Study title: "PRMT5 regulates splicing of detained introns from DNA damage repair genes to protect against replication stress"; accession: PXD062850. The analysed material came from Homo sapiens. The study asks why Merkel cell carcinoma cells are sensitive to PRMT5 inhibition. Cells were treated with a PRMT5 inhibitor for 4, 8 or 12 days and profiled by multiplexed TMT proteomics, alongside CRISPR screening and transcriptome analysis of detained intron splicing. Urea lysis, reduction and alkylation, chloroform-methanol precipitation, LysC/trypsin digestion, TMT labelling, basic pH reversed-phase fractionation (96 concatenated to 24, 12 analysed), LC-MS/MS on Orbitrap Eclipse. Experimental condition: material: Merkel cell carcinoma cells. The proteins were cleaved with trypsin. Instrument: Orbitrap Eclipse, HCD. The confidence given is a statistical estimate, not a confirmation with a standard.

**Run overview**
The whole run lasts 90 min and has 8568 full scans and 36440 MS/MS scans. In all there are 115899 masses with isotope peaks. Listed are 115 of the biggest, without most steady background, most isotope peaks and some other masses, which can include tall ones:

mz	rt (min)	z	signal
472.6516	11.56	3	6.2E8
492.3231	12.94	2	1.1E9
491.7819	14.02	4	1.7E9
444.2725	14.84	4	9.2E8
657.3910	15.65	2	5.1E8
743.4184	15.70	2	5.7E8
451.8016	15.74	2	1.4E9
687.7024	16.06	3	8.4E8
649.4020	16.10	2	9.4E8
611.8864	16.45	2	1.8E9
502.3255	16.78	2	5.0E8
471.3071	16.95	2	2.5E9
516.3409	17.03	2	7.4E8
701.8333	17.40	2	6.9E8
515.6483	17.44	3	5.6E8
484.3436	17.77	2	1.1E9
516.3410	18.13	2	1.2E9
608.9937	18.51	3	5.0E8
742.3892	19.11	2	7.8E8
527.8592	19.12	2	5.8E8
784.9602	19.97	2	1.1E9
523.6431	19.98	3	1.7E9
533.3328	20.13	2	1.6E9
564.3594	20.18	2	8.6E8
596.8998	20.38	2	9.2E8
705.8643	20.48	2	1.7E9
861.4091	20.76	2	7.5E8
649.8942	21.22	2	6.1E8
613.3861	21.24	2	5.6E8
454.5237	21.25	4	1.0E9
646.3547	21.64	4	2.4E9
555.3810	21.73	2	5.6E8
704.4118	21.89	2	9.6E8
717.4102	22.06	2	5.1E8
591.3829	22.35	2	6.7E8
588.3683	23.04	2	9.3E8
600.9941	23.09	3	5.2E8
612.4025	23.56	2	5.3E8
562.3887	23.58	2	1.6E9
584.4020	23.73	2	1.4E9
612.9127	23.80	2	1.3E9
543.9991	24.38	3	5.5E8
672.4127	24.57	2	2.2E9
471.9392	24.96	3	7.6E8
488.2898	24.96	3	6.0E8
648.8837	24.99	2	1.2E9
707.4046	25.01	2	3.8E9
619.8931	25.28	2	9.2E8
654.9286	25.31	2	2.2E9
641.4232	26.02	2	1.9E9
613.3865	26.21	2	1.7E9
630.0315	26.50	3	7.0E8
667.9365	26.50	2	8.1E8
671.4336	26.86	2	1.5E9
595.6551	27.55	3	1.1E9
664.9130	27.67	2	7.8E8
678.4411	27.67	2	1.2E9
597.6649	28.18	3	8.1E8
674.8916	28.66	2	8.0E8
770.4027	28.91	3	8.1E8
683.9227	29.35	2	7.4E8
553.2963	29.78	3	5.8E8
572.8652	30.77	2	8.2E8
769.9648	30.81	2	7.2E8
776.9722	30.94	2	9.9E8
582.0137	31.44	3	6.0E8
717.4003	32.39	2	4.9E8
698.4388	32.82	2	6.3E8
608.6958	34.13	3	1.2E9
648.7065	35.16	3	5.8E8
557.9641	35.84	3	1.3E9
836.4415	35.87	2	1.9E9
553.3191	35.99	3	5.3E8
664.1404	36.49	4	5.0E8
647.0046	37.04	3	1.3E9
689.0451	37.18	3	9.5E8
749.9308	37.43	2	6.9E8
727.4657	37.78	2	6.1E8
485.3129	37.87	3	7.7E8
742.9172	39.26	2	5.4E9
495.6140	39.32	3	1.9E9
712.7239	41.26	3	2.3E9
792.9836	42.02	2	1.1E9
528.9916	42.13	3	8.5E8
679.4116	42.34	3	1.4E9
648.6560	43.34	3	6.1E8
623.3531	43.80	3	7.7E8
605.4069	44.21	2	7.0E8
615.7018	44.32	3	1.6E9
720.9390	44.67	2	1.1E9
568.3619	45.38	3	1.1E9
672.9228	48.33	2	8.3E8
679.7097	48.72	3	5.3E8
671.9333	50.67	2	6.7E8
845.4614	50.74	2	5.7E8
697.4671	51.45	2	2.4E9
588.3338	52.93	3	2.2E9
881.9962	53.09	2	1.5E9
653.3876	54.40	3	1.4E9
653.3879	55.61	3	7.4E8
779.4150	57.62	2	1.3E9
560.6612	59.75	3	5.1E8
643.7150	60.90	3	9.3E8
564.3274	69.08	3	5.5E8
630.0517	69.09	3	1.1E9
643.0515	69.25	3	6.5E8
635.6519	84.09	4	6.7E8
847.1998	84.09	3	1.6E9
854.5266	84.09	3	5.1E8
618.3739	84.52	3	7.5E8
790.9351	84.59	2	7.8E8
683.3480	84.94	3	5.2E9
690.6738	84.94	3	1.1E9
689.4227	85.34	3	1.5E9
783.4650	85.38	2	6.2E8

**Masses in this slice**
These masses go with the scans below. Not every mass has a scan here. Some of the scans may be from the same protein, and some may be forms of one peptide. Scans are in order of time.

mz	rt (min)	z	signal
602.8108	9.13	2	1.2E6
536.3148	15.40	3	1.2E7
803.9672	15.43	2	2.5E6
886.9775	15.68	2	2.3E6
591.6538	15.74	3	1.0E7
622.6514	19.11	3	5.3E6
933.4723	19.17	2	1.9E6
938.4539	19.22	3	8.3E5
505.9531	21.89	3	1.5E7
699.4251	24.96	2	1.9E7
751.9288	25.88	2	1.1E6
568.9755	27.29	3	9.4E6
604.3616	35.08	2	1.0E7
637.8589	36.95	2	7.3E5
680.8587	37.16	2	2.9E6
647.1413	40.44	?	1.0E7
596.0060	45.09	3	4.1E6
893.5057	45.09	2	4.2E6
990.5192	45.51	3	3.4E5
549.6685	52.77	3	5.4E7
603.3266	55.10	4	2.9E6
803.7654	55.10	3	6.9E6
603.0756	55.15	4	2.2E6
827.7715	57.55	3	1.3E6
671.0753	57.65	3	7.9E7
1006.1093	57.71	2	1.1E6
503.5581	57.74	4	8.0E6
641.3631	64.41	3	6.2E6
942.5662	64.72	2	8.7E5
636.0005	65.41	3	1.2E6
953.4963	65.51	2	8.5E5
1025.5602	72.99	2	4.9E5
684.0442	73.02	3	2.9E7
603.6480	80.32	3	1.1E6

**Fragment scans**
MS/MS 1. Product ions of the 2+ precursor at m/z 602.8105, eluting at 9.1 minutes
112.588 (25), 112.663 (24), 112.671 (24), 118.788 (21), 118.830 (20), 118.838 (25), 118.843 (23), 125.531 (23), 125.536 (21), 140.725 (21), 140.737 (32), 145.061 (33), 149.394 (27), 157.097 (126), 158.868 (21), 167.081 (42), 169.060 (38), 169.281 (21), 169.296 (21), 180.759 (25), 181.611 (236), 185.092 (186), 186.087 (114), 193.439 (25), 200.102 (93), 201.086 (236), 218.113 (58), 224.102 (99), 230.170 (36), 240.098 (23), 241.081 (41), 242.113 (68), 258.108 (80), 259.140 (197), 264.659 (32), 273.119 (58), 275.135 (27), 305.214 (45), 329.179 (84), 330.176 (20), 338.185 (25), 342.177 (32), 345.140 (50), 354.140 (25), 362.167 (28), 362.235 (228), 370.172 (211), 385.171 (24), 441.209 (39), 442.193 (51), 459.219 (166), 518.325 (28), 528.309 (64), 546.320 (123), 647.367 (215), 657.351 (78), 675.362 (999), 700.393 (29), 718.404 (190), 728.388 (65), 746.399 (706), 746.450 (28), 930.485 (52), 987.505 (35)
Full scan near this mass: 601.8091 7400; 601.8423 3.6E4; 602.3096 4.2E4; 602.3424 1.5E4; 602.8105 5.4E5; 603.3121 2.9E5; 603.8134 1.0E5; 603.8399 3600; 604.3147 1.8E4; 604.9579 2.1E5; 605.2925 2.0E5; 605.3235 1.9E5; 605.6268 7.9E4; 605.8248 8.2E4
Top candidate: [+304.2071]-GPSEAPSGQA
ID confidence: 0.99
Peak labels: y(2) at 218.11; y(3) at 275.14; y(4) at 362.17; y(5) at 459.22; b(1) at 362.24; b(3) at 546.32; b(4) at 675.36; b(5) at 746.40; b(7) at 930.49; b(8) at 987.51; y(2)-H2O at 200.10; y(2)-NH3 at 201.09; y(3)-NH3 at 258.11; y(4)-NH3 at 345.14; y(5)-H2O at 441.21; y(5)-NH3 at 442.19; b(3)-H2O at 528.31; b(4)-H2O at 657.35; b(5)-H2O at 728.39; a(3) at 518.33; a(4) at 647.37; a(5) at 718.40; internal SG at 145.06; internal PS-CO at 157.10; internal PS-H2O at 167.08; internal PS at 185.09; internal GQ at 186.09; internal PSG-H2O at 224.10; internal PSG at 242.11; internal SGQ at 273.12; internal PSGQ at 370.17; internal PSEA at 385.17; cleaved tag at 305.21

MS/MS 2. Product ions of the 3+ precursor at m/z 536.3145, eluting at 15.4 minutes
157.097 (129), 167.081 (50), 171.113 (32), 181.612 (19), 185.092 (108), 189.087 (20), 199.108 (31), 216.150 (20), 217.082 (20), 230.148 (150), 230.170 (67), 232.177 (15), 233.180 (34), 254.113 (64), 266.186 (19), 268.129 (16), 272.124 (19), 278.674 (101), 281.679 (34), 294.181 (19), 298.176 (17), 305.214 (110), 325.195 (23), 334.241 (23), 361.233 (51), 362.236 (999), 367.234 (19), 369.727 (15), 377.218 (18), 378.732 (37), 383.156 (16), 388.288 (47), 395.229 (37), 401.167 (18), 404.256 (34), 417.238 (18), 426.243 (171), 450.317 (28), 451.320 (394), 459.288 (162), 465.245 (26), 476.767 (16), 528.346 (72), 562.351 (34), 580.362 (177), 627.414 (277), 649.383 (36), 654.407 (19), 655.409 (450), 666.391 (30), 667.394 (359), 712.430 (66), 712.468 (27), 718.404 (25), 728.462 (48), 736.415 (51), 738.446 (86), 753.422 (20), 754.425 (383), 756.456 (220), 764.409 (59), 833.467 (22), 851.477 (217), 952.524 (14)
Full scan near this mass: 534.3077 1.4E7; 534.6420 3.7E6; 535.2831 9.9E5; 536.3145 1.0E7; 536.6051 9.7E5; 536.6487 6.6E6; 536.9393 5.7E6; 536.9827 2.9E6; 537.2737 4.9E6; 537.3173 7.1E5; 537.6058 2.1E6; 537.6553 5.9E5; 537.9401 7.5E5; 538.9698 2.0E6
Top candidate: [+304.2071]-GPPVTPSSEK[+304.2071]
ID confidence: 0.99
Peak labels: y(1) at 451.32; y(2) at 580.36; y(3) at 667.39; y(4) at 754.43; y(5) at 851.48; y(5)(2+) at 426.24; y(6) at 952.52; y(6)(2+) at 476.77; b(1) at 362.24; b(2) at 459.29; b(4) at 655.41; b(5) at 756.46; y(2)-H2O at 562.35; y(2)-H2O(2+) at 281.68; y(3)-H2O at 649.38; y(3)-H2O(2+) at 325.20; y(4)-H2O at 736.42; y(5)-H2O at 833.47; y(5)-H2O(2+) at 417.24; b(5)-H2O at 738.45; a(1) at 334.24; a(3) at 528.35; a(4) at 627.41; a(5) at 728.46; internal PS-CO at 157.10; internal PS-H2O at 167.08; internal TP-CO at 171.11; internal PS at 185.09; internal SE-CO at 189.09; internal TP at 199.11; internal SE at 217.08; internal PSS-H2O at 254.11; internal PSS at 272.12; internal PPV at 294.18; internal PVT at 298.18; internal PPVT at 395.23; internal PSSE at 401.17; cleaved tag at 305.21

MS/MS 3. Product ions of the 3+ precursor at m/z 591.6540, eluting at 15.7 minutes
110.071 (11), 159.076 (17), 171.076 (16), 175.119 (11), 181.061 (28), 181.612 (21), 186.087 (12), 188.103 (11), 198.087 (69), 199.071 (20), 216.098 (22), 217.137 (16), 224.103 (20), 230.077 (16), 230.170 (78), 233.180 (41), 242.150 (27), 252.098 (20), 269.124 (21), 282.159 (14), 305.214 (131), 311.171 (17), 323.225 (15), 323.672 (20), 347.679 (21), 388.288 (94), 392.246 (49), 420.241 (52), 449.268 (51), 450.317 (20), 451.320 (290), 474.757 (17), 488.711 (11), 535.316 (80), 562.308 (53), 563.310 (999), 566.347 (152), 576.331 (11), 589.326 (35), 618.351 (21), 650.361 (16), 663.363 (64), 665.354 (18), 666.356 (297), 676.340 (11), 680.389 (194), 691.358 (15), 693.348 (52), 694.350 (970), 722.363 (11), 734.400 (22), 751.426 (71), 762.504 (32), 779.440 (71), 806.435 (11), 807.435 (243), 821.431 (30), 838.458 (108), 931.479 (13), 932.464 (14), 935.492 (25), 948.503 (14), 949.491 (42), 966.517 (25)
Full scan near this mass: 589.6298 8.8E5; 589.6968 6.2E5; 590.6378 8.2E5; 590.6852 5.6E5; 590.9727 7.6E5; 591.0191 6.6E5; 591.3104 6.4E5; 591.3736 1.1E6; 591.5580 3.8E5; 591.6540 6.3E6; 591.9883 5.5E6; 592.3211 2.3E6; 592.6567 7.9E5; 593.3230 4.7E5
Top candidate: [+304.2071]-SGNMIQSANDK[+304.2071]
ID confidence: 0.99
Peak labels: y(1) at 451.32; y(2) at 566.35; y(3) at 680.39; y(4) at 751.43; y(5) at 838.46; y(6) at 966.52; y(10)(2+) at 691.36; b(1) at 392.25; b(2) at 449.27; b(3) at 563.31; b(4) at 694.35; b(5) at 807.44; b(6) at 935.49; y(3)-NH3 at 663.36; y(4)-NH3 at 734.40; y(5)-NH3 at 821.43; y(6)-H2O at 948.50; y(6)-NH3 at 949.49; y(6)-H2O(2+) at 474.76; b(4)-H2O at 676.34; a(3) at 535.32; a(4) at 666.36; a(5) at 779.44; internal SA at 159.08; internal AN at 186.09; internal QS-CO at 188.10; internal QS-H2O at 198.09; internal QS at 216.10; internal ND at 230.08; internal IQ at 242.15; cleaved tag at 305.21

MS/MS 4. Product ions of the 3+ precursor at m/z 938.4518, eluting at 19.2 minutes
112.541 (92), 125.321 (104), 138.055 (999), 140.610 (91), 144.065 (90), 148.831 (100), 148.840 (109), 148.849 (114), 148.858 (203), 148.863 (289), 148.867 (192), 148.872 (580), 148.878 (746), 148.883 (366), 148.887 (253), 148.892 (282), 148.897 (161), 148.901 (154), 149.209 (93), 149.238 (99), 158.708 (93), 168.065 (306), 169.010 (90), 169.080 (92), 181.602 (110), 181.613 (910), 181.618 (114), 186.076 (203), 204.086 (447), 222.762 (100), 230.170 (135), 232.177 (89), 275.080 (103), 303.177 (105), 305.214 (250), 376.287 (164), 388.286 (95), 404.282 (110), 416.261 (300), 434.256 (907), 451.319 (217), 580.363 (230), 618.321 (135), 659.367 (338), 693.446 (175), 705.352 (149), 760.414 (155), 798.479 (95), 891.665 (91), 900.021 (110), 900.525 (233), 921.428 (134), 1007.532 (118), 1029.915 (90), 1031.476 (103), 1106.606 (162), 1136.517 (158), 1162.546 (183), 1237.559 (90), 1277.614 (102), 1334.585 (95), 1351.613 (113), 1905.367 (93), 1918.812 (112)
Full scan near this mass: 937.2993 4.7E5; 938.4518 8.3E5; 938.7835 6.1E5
Top candidate: [+304.2071]-EPQTC[+57.0215]NQVSLNTSQSESSDLAGR with an M+1 precursor
ID confidence: 0.99
Peak labels: y(3) at 303.18; y(4) at 416.26; y(6) at 618.32; y(7) at 705.35; y(9) at 921.43; y(11) at 1136.52; y(12) at 1237.56; y(13) at 1351.61; b(1) at 434.26; b(3) at 659.37; b(4) at 760.41; b(7) at 1162.55; y(10)-H2O at 1031.48; y(13)-NH3 at 1334.59; cleaved tag at 305.21

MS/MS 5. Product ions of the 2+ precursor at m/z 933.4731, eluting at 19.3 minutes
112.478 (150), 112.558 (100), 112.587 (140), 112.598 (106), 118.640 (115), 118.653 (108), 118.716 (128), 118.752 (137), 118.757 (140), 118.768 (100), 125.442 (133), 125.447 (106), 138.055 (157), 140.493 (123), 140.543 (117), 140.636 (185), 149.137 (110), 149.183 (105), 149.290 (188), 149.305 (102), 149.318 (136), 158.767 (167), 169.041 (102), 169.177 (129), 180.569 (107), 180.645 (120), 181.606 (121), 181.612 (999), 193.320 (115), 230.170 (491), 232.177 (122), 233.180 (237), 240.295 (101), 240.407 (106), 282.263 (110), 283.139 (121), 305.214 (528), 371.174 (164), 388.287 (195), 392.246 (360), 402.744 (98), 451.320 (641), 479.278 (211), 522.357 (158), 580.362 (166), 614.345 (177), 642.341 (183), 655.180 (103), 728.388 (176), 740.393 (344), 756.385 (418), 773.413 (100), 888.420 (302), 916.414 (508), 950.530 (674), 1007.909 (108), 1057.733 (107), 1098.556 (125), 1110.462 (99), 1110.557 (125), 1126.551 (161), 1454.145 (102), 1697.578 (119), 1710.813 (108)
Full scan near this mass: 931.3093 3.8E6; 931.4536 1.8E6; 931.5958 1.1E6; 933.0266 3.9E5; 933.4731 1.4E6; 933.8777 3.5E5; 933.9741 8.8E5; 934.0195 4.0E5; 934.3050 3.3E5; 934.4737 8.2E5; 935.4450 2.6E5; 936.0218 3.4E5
Top candidate: [+304.2071]-SSYNC[+57.0215]PLC[+57.0215]EK[+304.2071]
ID confidence: 0.99
Peak labels: y(1) at 451.32; y(2) at 580.36; y(3) at 740.39; y(5) at 950.53; y(6) at 1110.56; b(1) at 392.25; b(2) at 479.28; b(3) at 642.34; b(4) at 756.39; b(5) at 916.41; b(7) at 1126.55; a(3) at 614.35; a(4) at 728.39; a(5) at 888.42; a(7) at 1098.56; internal C[+57.0215]PL at 371.17; cleaved tag at 305.21

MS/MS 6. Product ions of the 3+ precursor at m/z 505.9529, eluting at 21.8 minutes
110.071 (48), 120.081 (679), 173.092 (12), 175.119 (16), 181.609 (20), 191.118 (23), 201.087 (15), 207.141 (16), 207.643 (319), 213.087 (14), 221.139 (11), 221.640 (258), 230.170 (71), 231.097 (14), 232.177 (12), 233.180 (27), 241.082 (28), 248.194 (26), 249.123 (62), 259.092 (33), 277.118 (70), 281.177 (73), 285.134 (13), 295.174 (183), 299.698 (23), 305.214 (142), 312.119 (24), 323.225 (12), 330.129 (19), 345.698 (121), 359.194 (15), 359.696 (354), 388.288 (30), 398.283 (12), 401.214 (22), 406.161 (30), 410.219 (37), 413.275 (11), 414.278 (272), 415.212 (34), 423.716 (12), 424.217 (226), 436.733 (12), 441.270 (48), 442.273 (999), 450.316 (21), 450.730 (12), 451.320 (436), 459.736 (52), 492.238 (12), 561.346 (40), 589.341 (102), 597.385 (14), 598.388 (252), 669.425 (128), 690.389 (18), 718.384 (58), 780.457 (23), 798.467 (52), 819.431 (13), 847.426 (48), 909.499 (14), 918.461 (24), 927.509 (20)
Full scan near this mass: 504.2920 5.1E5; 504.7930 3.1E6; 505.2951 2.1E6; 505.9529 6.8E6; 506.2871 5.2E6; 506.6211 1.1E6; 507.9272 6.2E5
Top candidate: [+304.2071]-HFEEAFK[+304.2071]
ID confidence: 0.99
Peak labels: y(1) at 451.32; y(2) at 598.39; y(2)(2+) at 299.70; y(3) at 669.43; y(4) at 798.47; y(5) at 927.51; b(1) at 442.27; b(1)(2+) at 221.64; b(2) at 589.34; b(2)(2+) at 295.17; b(3) at 718.38; b(3)(2+) at 359.70; b(4) at 847.43; b(4)(2+) at 424.22; b(5) at 918.46; b(5)(2+) at 459.74; y(4)-H2O at 780.46; y(5)-H2O at 909.50; b(4)-H2O(2+) at 415.21; b(5)-H2O(2+) at 450.73; a(1) at 414.28; a(2) at 561.35; a(3) at 690.39; a(4) at 819.43; internal EA-CO at 173.09; internal EA at 201.09; internal EE-CO at 231.10; internal EE-H2O at 241.08; internal FE-CO at 249.12; internal EE at 259.09; internal FE at 277.12; internal EEA-H2O at 312.12; internal EEA at 330.13; internal FEE at 406.16; imm. H at 110.07; imm. F at 120.08; cleaved tag at 305.21

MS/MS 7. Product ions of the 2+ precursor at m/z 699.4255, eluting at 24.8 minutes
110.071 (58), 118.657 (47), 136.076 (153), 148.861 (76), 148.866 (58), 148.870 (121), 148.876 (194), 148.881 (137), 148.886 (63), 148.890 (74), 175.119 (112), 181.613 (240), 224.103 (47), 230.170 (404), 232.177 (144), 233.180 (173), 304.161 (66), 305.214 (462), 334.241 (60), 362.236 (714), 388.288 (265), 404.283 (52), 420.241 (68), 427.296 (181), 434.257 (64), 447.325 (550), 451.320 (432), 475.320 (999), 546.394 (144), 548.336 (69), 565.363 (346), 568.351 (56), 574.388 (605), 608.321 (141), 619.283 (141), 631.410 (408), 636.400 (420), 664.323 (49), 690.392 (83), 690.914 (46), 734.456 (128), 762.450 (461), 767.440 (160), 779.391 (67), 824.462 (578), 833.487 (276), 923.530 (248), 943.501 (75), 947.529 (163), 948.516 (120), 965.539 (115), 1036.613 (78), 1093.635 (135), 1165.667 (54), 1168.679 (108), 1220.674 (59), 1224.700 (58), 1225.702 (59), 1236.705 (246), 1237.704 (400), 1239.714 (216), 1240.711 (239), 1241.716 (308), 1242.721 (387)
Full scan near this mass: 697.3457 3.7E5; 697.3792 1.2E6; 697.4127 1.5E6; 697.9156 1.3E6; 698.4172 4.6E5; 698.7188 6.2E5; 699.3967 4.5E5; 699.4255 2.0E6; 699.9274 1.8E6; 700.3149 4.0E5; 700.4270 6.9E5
Top candidate: [+304.2071]-GLVGMANK[+304.2071]
ID confidence: 0.50
Alternatives: [+304.2071]-GVLGMANK[+304.2071], probability 0.25
The peaks leave doubt about the order of one residue pair.
Peak labels for the first candidate: y(1) at 451.32; y(2) at 565.36; y(3) at 636.40; y(4) at 767.44; y(5) at 824.46; y(6) at 923.53; y(7) at 1036.61; b(1) at 362.24; b(2) at 475.32; b(3) at 574.39; b(4) at 631.41; b(5) at 762.45; b(6) at 833.49; b(7) at 947.53; y(2)-NH3 at 548.34; a(1) at 334.24; a(2) at 447.33; a(3) at 546.39; a(5) at 734.46; precursor-NH3(2+) at 690.91; cleaved tag at 305.21

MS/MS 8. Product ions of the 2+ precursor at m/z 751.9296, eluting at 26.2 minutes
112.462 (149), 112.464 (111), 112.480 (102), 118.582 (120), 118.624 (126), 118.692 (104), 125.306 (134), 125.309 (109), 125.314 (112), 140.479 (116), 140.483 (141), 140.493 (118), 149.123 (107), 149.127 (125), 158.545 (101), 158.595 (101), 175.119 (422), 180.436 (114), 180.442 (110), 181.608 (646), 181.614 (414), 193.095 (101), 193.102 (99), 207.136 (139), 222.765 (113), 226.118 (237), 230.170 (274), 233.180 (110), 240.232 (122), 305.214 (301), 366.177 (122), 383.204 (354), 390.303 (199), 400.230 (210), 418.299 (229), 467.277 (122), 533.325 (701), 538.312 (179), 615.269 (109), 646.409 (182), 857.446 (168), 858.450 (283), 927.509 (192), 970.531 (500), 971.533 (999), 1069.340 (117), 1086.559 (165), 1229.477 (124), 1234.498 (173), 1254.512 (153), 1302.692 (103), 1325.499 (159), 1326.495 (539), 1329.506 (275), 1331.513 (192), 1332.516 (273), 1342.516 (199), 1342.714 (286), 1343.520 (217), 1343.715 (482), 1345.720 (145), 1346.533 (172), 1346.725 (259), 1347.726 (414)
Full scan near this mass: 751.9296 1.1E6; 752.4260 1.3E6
Top candidate: [+304.2071]-LDIPTGTTPQR
ID confidence: 0.65
Peak labels: y(1) at 175.12; y(3) at 400.23; y(8) at 857.45; y(9) at 970.53; b(1) at 418.30; b(2) at 533.33; b(3) at 646.41; y(3)-NH3 at 383.20; a(1) at 390.30; cleaved tag at 305.21

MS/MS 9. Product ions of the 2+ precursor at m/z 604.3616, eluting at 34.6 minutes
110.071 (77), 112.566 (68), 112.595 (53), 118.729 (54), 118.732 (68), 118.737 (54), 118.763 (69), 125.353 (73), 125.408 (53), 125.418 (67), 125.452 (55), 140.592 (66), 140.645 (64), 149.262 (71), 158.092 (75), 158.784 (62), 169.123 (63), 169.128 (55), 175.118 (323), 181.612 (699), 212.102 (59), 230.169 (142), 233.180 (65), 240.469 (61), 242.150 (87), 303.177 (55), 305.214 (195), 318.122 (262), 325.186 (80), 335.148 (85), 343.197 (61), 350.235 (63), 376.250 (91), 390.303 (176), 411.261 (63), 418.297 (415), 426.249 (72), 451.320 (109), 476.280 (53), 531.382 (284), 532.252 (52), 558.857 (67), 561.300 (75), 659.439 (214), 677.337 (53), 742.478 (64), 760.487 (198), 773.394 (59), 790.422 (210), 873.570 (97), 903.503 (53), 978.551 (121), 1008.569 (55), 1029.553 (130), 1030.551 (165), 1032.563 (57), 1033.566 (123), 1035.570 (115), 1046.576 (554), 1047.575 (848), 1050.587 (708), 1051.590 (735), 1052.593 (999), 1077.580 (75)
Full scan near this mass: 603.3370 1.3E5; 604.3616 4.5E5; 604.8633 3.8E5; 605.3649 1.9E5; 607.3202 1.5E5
Top candidate: [+304.2071]-ILQTLC[+57.0215]R
ID confidence: 0.98
Peak labels: y(1) at 175.12; y(2) at 335.15; y(5) at 677.34; y(6) at 790.42; b(1) at 418.30; b(2) at 531.38; b(3) at 659.44; b(4) at 760.49; b(5) at 873.57; y(1)-NH3 at 158.09; y(2)-NH3 at 318.12; y(4)-NH3 at 532.25; y(6)-NH3 at 773.39; b(4)-H2O at 742.48; a(1) at 390.30; internal LQT-H2O at 325.19; internal LQT at 343.20; cleaved tag at 305.21

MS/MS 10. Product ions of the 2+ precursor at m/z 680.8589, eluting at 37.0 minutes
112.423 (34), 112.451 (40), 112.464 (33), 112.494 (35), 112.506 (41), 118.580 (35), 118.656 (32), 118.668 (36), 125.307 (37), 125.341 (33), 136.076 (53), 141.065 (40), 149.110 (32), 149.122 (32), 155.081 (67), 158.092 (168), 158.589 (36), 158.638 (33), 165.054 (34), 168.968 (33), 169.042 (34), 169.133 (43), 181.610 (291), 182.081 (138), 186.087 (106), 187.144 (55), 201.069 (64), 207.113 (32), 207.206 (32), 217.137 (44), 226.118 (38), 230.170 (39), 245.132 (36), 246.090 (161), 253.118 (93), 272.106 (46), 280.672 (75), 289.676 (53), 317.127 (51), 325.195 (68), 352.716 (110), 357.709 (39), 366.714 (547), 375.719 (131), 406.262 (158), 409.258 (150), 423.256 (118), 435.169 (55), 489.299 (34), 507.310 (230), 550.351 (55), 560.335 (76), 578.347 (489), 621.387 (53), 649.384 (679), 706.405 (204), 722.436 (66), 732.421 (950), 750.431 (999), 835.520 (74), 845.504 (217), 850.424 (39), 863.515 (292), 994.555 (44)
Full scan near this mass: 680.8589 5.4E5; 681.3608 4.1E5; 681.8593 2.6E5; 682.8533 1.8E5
Top candidate: [+304.2071]-TTAATLMNAY
ID confidence: 0.99
Peak labels: y(1) at 182.08; y(2) at 253.12; b(1) at 406.26; b(2) at 507.31; b(3) at 578.35; b(4) at 649.38; b(5) at 750.43; b(6) at 863.52; b(7) at 994.56; b(2)-H2O at 489.30; b(3)-H2O at 560.34; b(5)-H2O at 732.42; b(6)-H2O at 845.50; a(3) at 550.35; a(4) at 621.39; a(5) at 722.44; a(6) at 835.52; internal NA-CO at 158.09; internal NA at 186.09; internal LM-CO at 217.14; internal LM at 245.13; internal MN at 246.09; internal MNA at 317.13; imm. Y at 136.08

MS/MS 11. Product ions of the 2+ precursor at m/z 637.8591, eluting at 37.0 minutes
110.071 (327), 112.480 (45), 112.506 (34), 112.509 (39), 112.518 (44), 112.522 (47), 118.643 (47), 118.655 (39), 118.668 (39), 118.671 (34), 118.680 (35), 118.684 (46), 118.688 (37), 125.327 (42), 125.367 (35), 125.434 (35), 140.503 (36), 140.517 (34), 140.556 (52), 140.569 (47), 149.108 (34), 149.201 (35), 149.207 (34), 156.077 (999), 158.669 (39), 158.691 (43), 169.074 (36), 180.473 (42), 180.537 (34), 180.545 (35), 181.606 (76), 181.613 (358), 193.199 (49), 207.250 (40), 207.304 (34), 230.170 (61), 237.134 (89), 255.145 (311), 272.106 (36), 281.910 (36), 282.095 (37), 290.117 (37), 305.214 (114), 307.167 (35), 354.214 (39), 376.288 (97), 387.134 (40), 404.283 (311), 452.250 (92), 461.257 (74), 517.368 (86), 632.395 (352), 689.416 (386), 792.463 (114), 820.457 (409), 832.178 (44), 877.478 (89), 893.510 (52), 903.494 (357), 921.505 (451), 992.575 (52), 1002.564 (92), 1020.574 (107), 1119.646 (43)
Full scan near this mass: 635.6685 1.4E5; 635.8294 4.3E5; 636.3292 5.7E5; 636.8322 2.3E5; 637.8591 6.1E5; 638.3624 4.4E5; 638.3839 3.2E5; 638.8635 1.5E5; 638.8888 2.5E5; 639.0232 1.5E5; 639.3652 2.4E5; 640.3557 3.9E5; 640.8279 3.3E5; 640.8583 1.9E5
Top candidate: [+304.2071]-VIDGMTVVH
ID confidence: 0.99
Peak labels: y(1) at 156.08; y(2) at 255.15; y(3) at 354.21; b(1) at 404.28; b(2) at 517.37; b(3) at 632.40; b(4) at 689.42; b(5) at 820.46; b(6) at 921.51; b(7) at 1020.57; b(8) at 1119.65; y(2)-H2O at 237.13; b(6)-H2O at 903.49; b(7)-H2O at 1002.56; a(1) at 376.29; a(5) at 792.46; a(6) at 893.51; a(7) at 992.58; internal GMT-H2O at 272.11; internal GMT at 290.12; imm. H at 110.07; cleaved tag at 305.21

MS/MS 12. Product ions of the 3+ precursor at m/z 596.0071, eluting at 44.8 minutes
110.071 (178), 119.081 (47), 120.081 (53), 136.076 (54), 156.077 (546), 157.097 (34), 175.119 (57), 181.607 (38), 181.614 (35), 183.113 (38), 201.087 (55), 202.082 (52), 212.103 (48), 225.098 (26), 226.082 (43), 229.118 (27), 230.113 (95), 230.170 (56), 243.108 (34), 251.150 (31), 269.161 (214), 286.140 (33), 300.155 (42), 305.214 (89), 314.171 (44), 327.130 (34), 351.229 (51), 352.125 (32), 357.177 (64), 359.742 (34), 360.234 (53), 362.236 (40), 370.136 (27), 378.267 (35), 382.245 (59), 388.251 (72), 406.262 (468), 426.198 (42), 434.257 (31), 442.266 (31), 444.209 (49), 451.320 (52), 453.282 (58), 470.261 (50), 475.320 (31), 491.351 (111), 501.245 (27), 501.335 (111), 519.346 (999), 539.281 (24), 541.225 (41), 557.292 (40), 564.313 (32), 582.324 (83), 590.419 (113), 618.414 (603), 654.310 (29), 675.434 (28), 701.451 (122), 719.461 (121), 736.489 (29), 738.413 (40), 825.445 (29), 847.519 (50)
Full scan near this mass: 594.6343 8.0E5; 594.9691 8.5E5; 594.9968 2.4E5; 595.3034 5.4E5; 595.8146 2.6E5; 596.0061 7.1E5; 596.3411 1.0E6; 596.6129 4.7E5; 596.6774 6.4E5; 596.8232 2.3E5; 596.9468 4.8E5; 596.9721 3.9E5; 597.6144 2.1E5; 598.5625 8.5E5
Top candidate: [+304.2071]-TLVTQNSGVEALIH
ID confidence: 0.99
Peak labels: y(1) at 156.08; y(2) at 269.16; y(3) at 382.25; y(4) at 453.28; y(5) at 582.32; y(7) at 738.41; y(8) at 825.45; b(1) at 406.26; b(2) at 519.35; b(3) at 618.41; b(4) at 719.46; b(5) at 847.52; y(2)-H2O at 251.15; y(5)-H2O at 564.31; b(2)-H2O at 501.34; b(4)-H2O at 701.45; a(1) at 378.27; a(2) at 491.35; a(3) at 590.42; internal GV at 157.10; internal EA at 201.09; internal NS at 202.08; internal TQ-H2O at 212.10; internal VE at 229.12; internal TQ at 230.11; internal QN at 243.11; internal GVE at 286.14; internal VEA at 300.16; internal EAL at 314.17; internal GVEA at 357.18; internal LVTQ at 442.27; imm. H at 110.07; cleaved tag at 305.21

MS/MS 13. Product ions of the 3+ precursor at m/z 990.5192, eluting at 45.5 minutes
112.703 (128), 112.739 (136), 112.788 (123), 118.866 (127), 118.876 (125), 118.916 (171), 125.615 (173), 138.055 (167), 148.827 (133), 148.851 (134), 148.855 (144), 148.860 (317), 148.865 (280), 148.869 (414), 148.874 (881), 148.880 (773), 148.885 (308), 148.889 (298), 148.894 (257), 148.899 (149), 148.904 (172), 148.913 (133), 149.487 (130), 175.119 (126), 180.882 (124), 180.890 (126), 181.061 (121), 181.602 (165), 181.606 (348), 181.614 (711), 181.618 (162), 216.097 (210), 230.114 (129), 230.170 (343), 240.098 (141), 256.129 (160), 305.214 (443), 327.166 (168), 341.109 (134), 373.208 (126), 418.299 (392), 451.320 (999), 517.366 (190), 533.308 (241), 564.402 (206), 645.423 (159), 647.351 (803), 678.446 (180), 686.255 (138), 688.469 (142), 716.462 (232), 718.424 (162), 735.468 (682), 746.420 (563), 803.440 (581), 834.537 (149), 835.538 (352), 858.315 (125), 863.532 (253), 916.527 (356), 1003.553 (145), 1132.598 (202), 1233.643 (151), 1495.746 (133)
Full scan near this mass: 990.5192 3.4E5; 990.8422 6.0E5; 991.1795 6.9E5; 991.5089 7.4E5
Top candidate: [+304.2071]-PMNVGLSETQNGGMSQEAVGNIK[+304.2071]
ID confidence: 0.99
Peak labels: y(1) at 451.32; y(2) at 564.40; y(3) at 678.45; y(4) at 735.47; y(5) at 834.54; b(2) at 533.31; b(3) at 647.35; b(4) at 746.42; b(5) at 803.44; b(6) at 916.53; b(7) at 1003.55; b(8) at 1132.60; b(9) at 1233.64; a(4) at 718.42; cleaved tag at 305.21

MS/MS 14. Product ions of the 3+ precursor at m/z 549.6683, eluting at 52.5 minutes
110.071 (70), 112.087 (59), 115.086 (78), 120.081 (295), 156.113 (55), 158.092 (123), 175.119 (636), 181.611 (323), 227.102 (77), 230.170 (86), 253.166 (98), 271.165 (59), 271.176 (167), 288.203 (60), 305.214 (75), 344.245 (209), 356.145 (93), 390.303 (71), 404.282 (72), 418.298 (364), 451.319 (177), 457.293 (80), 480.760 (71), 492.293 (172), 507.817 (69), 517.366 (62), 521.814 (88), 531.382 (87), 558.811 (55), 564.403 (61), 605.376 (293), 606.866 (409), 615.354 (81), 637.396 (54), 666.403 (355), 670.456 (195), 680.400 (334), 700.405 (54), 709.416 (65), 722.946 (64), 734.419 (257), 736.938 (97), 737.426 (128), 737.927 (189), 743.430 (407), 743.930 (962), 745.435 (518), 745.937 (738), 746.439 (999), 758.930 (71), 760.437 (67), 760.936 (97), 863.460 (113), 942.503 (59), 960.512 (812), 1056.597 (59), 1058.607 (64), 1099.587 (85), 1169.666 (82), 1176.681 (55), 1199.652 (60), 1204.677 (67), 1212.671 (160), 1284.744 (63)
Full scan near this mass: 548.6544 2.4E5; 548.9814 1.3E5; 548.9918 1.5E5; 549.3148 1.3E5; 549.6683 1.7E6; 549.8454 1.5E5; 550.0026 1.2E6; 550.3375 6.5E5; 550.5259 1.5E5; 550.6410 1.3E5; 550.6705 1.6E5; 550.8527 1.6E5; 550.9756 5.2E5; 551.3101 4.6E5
Top candidate: [+304.2071]-ILRPEELGFLR
ID confidence: 0.99
Peak labels: y(1) at 175.12; y(2) at 288.20; y(4) at 492.29; y(5) at 605.38; y(6) at 734.42; y(7) at 863.46; y(8) at 960.51; y(8)(2+) at 480.76; y(9)(2+) at 558.81; y(10)(2+) at 615.35; b(1) at 418.30; b(2) at 531.38; b(3)(2+) at 344.25; b(5)(2+) at 457.29; b(6)(2+) at 521.81; b(8)(2+) at 606.87; b(9)(2+) at 680.40; b(10)(2+) at 736.94; y(1)-NH3 at 158.09; y(2)-NH3 at 271.18; y(8)-H2O at 942.50; y(9)-NH3 at 1099.59; y(10)-NH3 at 1212.67; b(3)-NH3 at 670.46; a(1) at 390.30; internal PE at 227.10; internal PEE at 356.15; imm. R-NH3 at 112.09; imm. F at 120.08; cleaved tag at 305.21

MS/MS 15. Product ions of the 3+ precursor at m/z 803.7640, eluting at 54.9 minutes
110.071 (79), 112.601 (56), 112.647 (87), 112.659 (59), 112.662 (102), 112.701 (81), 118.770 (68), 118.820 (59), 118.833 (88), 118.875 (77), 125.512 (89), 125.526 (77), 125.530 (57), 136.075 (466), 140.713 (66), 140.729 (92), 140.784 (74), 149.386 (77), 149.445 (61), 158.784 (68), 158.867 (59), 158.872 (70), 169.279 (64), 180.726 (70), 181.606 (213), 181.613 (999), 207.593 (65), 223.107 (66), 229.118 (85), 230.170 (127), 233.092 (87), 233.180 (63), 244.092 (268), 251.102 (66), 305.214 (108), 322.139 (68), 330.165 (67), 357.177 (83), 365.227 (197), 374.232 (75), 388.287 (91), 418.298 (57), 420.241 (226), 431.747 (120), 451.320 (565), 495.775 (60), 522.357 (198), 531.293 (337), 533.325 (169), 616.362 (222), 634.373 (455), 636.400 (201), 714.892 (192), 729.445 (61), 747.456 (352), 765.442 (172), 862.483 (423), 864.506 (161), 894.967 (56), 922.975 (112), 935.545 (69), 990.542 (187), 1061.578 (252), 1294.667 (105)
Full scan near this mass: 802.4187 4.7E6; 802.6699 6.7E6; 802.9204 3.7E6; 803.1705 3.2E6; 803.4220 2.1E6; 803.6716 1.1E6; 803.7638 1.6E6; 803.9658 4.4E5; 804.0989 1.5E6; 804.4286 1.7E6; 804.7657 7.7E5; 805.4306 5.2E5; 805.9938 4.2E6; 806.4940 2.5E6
Top candidate: [+304.2071]-DLTLDQAYSYAVENAK[+304.2071]
ID confidence: 0.99
Peak labels: y(1) at 451.32; y(2) at 522.36; y(3) at 636.40; y(4) at 765.44; y(5) at 864.51; y(6) at 935.55; b(1) at 420.24; b(2) at 533.33; b(3) at 634.37; b(4) at 747.46; b(5) at 862.48; b(6) at 990.54; b(7) at 1061.58; b(3)-H2O at 616.36; b(4)-H2O at 729.45; internal YS-CO at 223.11; internal LD at 229.12; internal YS-H2O at 233.09; internal DQ at 244.09; internal YS at 251.10; internal AYS at 322.14; internal TLD at 330.17; internal LDQ at 357.18; imm. Y at 136.08; cleaved tag at 305.21

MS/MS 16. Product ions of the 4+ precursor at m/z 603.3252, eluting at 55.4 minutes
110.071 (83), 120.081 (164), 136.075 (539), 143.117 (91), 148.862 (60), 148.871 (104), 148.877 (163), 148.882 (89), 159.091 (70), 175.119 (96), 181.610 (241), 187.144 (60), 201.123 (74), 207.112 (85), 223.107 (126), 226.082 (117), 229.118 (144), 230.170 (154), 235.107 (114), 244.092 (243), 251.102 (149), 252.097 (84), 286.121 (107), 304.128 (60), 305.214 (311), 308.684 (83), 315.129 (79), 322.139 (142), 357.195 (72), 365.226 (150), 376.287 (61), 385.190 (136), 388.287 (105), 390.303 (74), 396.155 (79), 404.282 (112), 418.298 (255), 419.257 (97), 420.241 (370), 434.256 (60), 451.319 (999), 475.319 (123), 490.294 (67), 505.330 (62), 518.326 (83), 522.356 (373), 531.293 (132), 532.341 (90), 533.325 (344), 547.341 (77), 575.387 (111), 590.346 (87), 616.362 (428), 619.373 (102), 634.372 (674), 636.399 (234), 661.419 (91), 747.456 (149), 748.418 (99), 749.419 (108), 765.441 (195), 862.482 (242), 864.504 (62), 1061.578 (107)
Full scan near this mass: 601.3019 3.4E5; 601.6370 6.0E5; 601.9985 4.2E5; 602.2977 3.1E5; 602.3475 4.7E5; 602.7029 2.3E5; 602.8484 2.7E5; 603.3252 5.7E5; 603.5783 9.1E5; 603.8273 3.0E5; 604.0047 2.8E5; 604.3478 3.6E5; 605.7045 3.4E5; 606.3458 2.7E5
Top candidate: [+304.2071]-DLTLDQAYSYAVENAK[+304.2071] with an M+1 precursor
ID confidence: 0.99
Peak labels: y(1) at 451.32; y(2) at 522.36; y(3) at 636.40; y(4) at 765.44; y(5) at 864.50; b(1) at 420.24; b(2) at 533.33; b(3) at 634.37; b(4) at 747.46; b(5) at 862.48; b(7) at 1061.58; y(3)-NH3 at 619.37; y(4)-NH3 at 748.42; b(3)-H2O at 616.36; a(2) at 505.33; internal LD-CO at 201.12; internal AY-CO at 207.11; internal YS-CO at 223.11; internal LD at 229.12; internal AY at 235.11; internal DQ at 244.09; internal YS at 251.10; internal AYS-H2O at 304.13; internal DQA at 315.13; internal AYS at 322.14; imm. Y at 136.08; cleaved tag at 305.21; y(4)-NH3+i at 749.42

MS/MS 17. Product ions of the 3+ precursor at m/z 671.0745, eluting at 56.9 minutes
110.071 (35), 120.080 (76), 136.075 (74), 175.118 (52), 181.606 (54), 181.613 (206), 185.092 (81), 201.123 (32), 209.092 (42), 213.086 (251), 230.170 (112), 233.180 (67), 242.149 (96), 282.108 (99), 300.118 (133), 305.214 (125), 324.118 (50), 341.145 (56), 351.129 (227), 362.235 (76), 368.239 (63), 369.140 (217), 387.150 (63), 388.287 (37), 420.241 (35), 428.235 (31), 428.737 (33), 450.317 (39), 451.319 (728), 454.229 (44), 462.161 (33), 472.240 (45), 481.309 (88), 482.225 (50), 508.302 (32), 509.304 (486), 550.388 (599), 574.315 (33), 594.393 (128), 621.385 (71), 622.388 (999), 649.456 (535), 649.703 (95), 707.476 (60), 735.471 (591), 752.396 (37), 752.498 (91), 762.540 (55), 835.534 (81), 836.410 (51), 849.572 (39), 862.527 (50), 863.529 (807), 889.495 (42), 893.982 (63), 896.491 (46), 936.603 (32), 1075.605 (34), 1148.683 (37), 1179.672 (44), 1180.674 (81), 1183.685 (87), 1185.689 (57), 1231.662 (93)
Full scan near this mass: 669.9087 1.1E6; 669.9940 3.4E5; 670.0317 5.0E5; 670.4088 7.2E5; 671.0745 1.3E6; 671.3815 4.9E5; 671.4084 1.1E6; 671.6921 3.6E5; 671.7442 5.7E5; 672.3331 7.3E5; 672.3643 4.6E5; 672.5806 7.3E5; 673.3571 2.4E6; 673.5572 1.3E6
Top candidate: [+304.2071]-GFIIQPDSSIVVK[+304.2071]
ID confidence: 0.99
Peak labels: y(1) at 451.32; y(2) at 550.39; y(3) at 649.46; y(4) at 762.54; y(5) at 849.57; y(6) at 936.60; y(8) at 1148.68; b(1) at 362.24; b(2) at 509.30; b(3) at 622.39; b(4) at 735.47; b(5) at 863.53; b(7) at 1075.61; b(9)-H2O at 1231.66; a(2) at 481.31; a(3) at 594.39; a(4) at 707.48; a(5) at 835.53; internal PD-CO at 185.09; internal SI at 201.12; internal PD at 213.09; internal IQ at 242.15; internal PDS-H2O at 282.11; internal PDS at 300.12; internal QPD at 341.15; internal PDSS at 387.15; internal IQPD at 454.23; imm. F at 120.08; cleaved tag at 305.21

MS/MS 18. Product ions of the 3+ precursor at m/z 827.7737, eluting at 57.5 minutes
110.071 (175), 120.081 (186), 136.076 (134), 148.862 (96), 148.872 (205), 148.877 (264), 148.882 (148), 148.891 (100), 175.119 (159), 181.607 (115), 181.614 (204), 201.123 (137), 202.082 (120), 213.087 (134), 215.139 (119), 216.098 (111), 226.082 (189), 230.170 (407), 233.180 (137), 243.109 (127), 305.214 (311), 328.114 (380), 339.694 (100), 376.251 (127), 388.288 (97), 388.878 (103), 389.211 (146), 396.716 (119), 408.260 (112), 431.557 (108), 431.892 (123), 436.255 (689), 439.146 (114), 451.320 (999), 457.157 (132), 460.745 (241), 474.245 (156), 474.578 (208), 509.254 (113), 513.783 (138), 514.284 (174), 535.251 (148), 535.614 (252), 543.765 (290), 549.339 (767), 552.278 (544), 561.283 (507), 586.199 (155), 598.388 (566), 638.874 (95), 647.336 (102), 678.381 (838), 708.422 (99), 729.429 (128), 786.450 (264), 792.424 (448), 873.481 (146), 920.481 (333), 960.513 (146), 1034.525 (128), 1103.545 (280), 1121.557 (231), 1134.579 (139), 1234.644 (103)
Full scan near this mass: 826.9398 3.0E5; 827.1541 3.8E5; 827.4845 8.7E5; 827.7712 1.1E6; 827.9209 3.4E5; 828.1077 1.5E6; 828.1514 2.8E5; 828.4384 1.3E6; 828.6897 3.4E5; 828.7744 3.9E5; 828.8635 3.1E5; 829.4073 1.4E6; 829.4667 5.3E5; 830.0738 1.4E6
Top candidate: [+304.2071]-MLENQNSLLSSSSGMFK[+304.2071]
ID confidence: 0.99
Peak labels: y(1) at 451.32; y(2) at 598.39; y(3) at 729.43; y(4) at 786.45; y(5) at 873.48; y(6) at 960.51; y(8) at 1134.58; b(1) at 436.26; b(2) at 549.34; b(3) at 678.38; b(4) at 792.42; b(5) at 920.48; b(6) at 1034.53; b(7) at 1121.56; b(8) at 1234.64; b(7)-H2O at 1103.55; a(1) at 408.26; internal SL at 201.12; internal NS at 202.08; internal NQ at 243.11; imm. F at 120.08; cleaved tag at 305.21

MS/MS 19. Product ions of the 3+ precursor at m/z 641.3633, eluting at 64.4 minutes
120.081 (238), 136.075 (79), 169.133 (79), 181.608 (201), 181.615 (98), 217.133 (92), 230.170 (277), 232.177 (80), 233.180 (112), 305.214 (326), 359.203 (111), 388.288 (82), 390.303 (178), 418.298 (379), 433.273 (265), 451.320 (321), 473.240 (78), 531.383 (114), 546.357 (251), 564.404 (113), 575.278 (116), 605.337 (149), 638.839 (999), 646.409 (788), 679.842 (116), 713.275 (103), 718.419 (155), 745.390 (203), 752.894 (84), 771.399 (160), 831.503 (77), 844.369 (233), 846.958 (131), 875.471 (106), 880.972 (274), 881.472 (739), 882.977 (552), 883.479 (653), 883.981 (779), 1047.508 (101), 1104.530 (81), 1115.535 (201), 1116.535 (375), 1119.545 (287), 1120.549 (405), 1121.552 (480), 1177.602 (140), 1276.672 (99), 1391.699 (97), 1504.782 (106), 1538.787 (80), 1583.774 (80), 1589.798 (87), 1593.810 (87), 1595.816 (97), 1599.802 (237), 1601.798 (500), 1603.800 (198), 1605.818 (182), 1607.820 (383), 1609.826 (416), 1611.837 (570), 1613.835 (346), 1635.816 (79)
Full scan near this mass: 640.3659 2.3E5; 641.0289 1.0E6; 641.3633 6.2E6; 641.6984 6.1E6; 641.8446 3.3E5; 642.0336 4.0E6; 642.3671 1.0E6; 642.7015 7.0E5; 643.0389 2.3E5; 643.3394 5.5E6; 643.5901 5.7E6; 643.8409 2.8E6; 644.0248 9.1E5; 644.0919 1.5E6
Top candidate: [+304.2071]-ILDVGFEEELK[+304.2071], carrying a sodium ion in place of a proton (+21.982 Da) at an undetermined site
ID confidence: 0.90
Peak labels: y(1) at 451.32; y(2) at 564.40; y(7) at 1177.60; y(8) at 1276.67; y(8)(2+) at 638.84; y(9) at 1391.70; y(10) at 1504.78; y(10)(2+) at 752.89; b(1) at 418.30; b(2) at 531.38; b(3) at 646.41; a(1) at 390.30; imm. F at 120.08; cleaved tag at 305.21

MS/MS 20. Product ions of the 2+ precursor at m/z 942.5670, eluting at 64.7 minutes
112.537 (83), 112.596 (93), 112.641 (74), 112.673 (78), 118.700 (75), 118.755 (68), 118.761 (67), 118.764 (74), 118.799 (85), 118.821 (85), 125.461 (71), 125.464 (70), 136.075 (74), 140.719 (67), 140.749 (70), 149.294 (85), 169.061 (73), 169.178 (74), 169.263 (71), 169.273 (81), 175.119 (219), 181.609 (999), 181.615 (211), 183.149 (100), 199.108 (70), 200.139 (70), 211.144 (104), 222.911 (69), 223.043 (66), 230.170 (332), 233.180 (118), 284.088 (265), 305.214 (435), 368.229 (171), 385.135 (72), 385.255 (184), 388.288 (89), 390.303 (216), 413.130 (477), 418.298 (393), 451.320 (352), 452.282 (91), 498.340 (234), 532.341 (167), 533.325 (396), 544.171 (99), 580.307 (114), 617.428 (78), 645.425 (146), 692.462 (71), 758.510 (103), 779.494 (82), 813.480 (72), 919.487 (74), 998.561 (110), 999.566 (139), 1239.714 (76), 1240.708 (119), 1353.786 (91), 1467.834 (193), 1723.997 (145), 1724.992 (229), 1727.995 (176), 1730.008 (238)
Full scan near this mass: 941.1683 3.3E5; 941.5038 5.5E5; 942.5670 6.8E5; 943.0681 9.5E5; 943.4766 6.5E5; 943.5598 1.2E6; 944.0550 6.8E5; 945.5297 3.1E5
Top candidate: [+304.2071]-LNLLQGQVSELPLR
ID confidence: 0.99
Peak labels: y(1) at 175.12; y(3) at 385.26; y(4) at 498.34; y(7) at 813.48; y(9) at 998.56; y(11) at 1239.71; b(1) at 418.30; b(2) at 532.34; b(3) at 645.43; b(4) at 758.51; y(3)-NH3 at 368.23; a(1) at 390.30; a(3) at 617.43; cleaved tag at 305.21

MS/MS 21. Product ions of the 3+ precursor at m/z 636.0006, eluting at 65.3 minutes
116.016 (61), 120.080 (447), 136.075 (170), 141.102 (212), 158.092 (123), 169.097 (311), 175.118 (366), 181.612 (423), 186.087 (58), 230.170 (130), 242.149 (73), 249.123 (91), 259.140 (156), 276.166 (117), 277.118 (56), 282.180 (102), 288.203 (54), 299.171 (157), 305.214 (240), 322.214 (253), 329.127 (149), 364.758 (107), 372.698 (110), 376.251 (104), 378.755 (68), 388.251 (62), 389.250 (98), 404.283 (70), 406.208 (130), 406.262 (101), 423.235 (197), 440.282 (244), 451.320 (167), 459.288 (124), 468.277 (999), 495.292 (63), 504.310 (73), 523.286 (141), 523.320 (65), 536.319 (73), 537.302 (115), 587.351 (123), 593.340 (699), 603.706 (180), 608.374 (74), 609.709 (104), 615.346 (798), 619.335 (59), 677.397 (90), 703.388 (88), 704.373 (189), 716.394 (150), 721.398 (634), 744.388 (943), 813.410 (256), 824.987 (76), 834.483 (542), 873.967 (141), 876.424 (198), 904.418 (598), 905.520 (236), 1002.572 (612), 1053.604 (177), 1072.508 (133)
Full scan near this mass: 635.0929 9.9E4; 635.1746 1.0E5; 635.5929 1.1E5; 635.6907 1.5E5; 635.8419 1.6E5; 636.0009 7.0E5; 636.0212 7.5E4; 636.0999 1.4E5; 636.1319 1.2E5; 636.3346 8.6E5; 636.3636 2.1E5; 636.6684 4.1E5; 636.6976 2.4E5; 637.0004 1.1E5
Top candidate: [+304.2071]-YFEC[+57.0215]PALQGIFTR
ID confidence: 0.99
Peak labels: y(1) at 175.12; y(2) at 276.17; y(3) at 423.24; y(4) at 536.32; y(5) at 593.34; y(6) at 721.40; y(7) at 834.48; y(8) at 905.52; y(9) at 1002.57; b(1) at 468.28; b(2) at 615.35; b(3) at 744.39; b(4) at 904.42; b(6) at 1072.51; y(1)-NH3 at 158.09; y(2)-NH3 at 259.14; y(3)-NH3 at 406.21; y(6)-H2O at 703.39; y(6)-NH3 at 704.37; a(1) at 440.28; a(2) at 587.35; a(3) at 716.39; a(4) at 876.42; internal PA-CO at 141.10; internal PA at 169.10; internal QG at 186.09; internal LQ at 242.15; internal FT at 249.12; internal FE at 277.12; internal PAL at 282.18; internal LQG at 299.17; internal C[+57.0215]PA at 329.13; imm. F at 120.08; imm. Y at 136.08; cleaved tag at 305.21

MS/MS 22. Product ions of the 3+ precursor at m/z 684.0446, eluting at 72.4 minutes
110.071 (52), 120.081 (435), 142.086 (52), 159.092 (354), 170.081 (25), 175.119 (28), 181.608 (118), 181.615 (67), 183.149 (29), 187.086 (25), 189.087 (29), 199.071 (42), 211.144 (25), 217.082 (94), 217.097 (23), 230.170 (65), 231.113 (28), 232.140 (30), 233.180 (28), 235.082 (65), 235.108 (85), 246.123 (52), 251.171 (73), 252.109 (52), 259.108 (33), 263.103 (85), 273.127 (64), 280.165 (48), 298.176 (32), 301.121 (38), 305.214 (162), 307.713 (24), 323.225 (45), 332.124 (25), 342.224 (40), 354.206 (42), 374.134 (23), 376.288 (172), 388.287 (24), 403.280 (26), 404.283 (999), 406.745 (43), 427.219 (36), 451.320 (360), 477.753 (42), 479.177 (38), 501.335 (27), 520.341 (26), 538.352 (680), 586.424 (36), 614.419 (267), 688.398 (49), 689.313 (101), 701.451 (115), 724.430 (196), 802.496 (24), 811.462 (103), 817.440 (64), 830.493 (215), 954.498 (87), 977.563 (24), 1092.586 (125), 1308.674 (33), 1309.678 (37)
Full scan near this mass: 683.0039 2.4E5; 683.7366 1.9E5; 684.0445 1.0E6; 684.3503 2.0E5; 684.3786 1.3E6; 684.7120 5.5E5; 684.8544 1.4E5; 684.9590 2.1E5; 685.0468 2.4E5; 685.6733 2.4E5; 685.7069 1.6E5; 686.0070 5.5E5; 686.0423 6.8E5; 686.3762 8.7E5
Top candidate: [+304.2071]-VPLSEFDFSWSK[+304.2071]
ID confidence: 0.99
Peak labels: y(1) at 451.32; y(2) at 538.35; y(3) at 724.43; y(4) at 811.46; b(1) at 404.28; b(2) at 501.34; b(3) at 614.42; b(4) at 701.45; b(5) at 830.49; b(6) at 977.56; b(7) at 1092.59; y(2)-H2O at 520.34; y(3)-NH3(2+) at 354.21; b(9)-H2O at 1308.67; a(1) at 376.29; a(3) at 586.42; a(5) at 802.50; internal PL-CO at 183.15; internal SE-CO at 189.09; internal SE-H2O at 199.07; internal PL at 211.14; internal SE at 217.08; internal FS-H2O at 217.10; internal FS at 235.11; internal FD at 263.10; internal PLS-H2O at 280.17; internal PLS at 298.18; internal PLSE at 427.22; internal SEFD at 479.18; internal PLSEFD at 689.31; imm. F at 120.08; imm. W at 159.09; cleaved tag at 305.21; b(9)-H2O+i at 1309.68

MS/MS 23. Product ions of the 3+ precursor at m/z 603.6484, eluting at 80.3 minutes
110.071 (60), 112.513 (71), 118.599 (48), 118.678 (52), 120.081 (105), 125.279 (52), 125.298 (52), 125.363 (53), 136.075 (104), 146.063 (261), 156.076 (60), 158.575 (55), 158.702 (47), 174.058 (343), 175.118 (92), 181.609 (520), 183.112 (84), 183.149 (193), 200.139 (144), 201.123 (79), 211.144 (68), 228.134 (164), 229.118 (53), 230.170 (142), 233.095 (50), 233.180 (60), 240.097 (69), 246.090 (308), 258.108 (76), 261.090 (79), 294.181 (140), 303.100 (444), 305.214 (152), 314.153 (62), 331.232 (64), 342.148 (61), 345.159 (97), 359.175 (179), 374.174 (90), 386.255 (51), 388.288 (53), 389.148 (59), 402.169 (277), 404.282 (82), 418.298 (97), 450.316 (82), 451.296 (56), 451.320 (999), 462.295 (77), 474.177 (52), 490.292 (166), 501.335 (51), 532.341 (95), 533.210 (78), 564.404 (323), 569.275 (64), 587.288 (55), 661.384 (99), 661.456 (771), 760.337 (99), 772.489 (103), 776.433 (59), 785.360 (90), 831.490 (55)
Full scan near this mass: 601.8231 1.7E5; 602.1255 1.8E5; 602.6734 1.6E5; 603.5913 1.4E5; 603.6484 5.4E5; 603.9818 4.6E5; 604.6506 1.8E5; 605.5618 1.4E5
Top candidate: [+42.0106]-MEVMNLMEQPIK[+304.2071]
ID confidence: 0.99
Peak labels: y(1) at 451.32; y(2) at 564.40; y(3) at 661.46; y(3)(2+) at 331.23; b(1) at 174.06; b(2) at 303.10; b(3) at 402.17; b(4) at 533.21; b(6) at 760.34; y(4)-NH3 at 772.49; a(1) at 146.06; a(3) at 374.17; internal PI-CO at 183.15; internal NL-CO at 200.14; internal EV-CO at 201.12; internal PI at 211.14; internal NL at 228.13; internal EV at 229.12; internal ME-CO at 233.10; internal EQ-H2O at 240.10; internal MN at 246.09; internal EQ at 258.11; internal ME at 261.09; internal VMN at 345.16; internal MNL at 359.18; internal MEQ at 389.15; cleaved tag at 305.21

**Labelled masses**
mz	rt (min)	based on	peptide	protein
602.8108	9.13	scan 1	[+304.2071]-GPSEAPSGQA	DPP3
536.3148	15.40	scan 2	[+304.2071]-GPPVTPSSEK[+304.2071]	CLASP1
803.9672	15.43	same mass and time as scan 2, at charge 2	[+304.2071]-GPPVTPSSEK[+304.2071]	CLASP1
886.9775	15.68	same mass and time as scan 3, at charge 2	[+304.2071]-SGNMIQSANDK[+304.2071]	CLASP1
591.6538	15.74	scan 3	[+304.2071]-SGNMIQSANDK[+304.2071]	CLASP1
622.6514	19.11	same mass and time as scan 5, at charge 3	[+304.2071]-SSYNC[+57.0215]PLC[+57.0215]EK[+304.2071]	RREB1
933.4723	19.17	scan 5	[+304.2071]-SSYNC[+57.0215]PLC[+57.0215]EK[+304.2071]	RREB1
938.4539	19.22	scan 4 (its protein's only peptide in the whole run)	[+304.2071]-EPQTC[+57.0215]NQVSLNTSQSESSDLAGR with an M+1 precursor	BLTP3B (rests on one peptide)
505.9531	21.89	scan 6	[+304.2071]-HFEEAFK[+304.2071]	NVL
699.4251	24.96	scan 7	[+304.2071]-GLVGMANK[+304.2071] (only a guess)	-
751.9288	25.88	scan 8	[+304.2071]-LDIPTGTTPQR (uncertain)	KIF11, if the peptide is right
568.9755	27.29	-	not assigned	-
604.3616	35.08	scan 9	[+304.2071]-ILQTLC[+57.0215]R	NVL
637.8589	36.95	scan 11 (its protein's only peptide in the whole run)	[+304.2071]-VIDGMTVVH	PPIC (rests on one peptide)
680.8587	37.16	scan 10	[+304.2071]-TTAATLMNAY	KIF11
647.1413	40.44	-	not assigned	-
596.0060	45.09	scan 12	[+304.2071]-TLVTQNSGVEALIH	JUP
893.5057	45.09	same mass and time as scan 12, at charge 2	[+304.2071]-TLVTQNSGVEALIH	JUP
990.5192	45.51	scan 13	[+304.2071]-PMNVGLSETQNGGMSQEAVGNIK[+304.2071]	DDX18
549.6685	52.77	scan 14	[+304.2071]-ILRPEELGFLR	DDX18
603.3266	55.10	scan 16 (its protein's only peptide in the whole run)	[+304.2071]-DLTLDQAYSYAVENAK[+304.2071] with an M+1 precursor	WARS1 (rests on one peptide)
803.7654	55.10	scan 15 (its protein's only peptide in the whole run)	[+304.2071]-DLTLDQAYSYAVENAK[+304.2071]	WARS1 (rests on one peptide)
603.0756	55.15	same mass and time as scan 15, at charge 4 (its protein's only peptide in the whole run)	[+304.2071]-DLTLDQAYSYAVENAK[+304.2071]	WARS1 (rests on one peptide)
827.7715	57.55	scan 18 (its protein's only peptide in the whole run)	[+304.2071]-MLENQNSLLSSSSGMFK[+304.2071]	SLC16A10 (rests on one peptide)
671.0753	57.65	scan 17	[+304.2071]-GFIIQPDSSIVVK[+304.2071]	RREB1
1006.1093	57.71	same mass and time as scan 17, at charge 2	[+304.2071]-GFIIQPDSSIVVK[+304.2071]	RREB1
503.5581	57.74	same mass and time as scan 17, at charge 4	[+304.2071]-GFIIQPDSSIVVK[+304.2071]	RREB1
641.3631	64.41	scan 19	[+304.2071]-ILDVGFEEELK[+304.2071] and a sodium ion in place of a proton (+21.982 Da), position not fixed by the fragments	DDX18
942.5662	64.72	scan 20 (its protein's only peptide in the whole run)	[+304.2071]-LNLLQGQVSELPLR	MRNIP (rests on one peptide)
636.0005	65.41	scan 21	[+304.2071]-YFEC[+57.0215]PALQGIFTR	CLIP2
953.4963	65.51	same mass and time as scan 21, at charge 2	[+304.2071]-YFEC[+57.0215]PALQGIFTR	CLIP2
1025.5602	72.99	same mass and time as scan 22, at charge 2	[+304.2071]-VPLSEFDFSWSK[+304.2071]	DDX18
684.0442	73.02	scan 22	[+304.2071]-VPLSEFDFSWSK[+304.2071]	DDX18
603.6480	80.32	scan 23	[+42.0106]-MEVMNLMEQPIK[+304.2071]	JUP

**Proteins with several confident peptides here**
- Scans 2 and 3: 2 peptides of CLIP-associating protein 1 (CLASP1, Q7Z460). These scans cover residues 229-239 and 707-716 of its 1538 residues.
- Scans 5 and 17: 2 peptides of Ras-responsive element-binding protein 1 (RREB1, Q92766). These scans cover residues 64-73 and 445-457 of its 1687 residues.
- Scans 6 and 9: 2 peptides of Nuclear valosin-containing protein-like (NVL, O15381). These scans cover residues 443-449 and 827-833 of its 856 residues.
- Scans 12 and 23: 2 peptides of Junction plakoglobin (JUP, P14923). These scans cover residues 1-12 and 427-440 of its 745 residues.
- Scans 13, 14, 19 and 22: 4 peptides of ATP-dependent RNA helicase DDX18 (DDX18, Q9NVP1). These scans cover residues 60-82, 338-348, 529-539 and 546-557 of its 670 residues.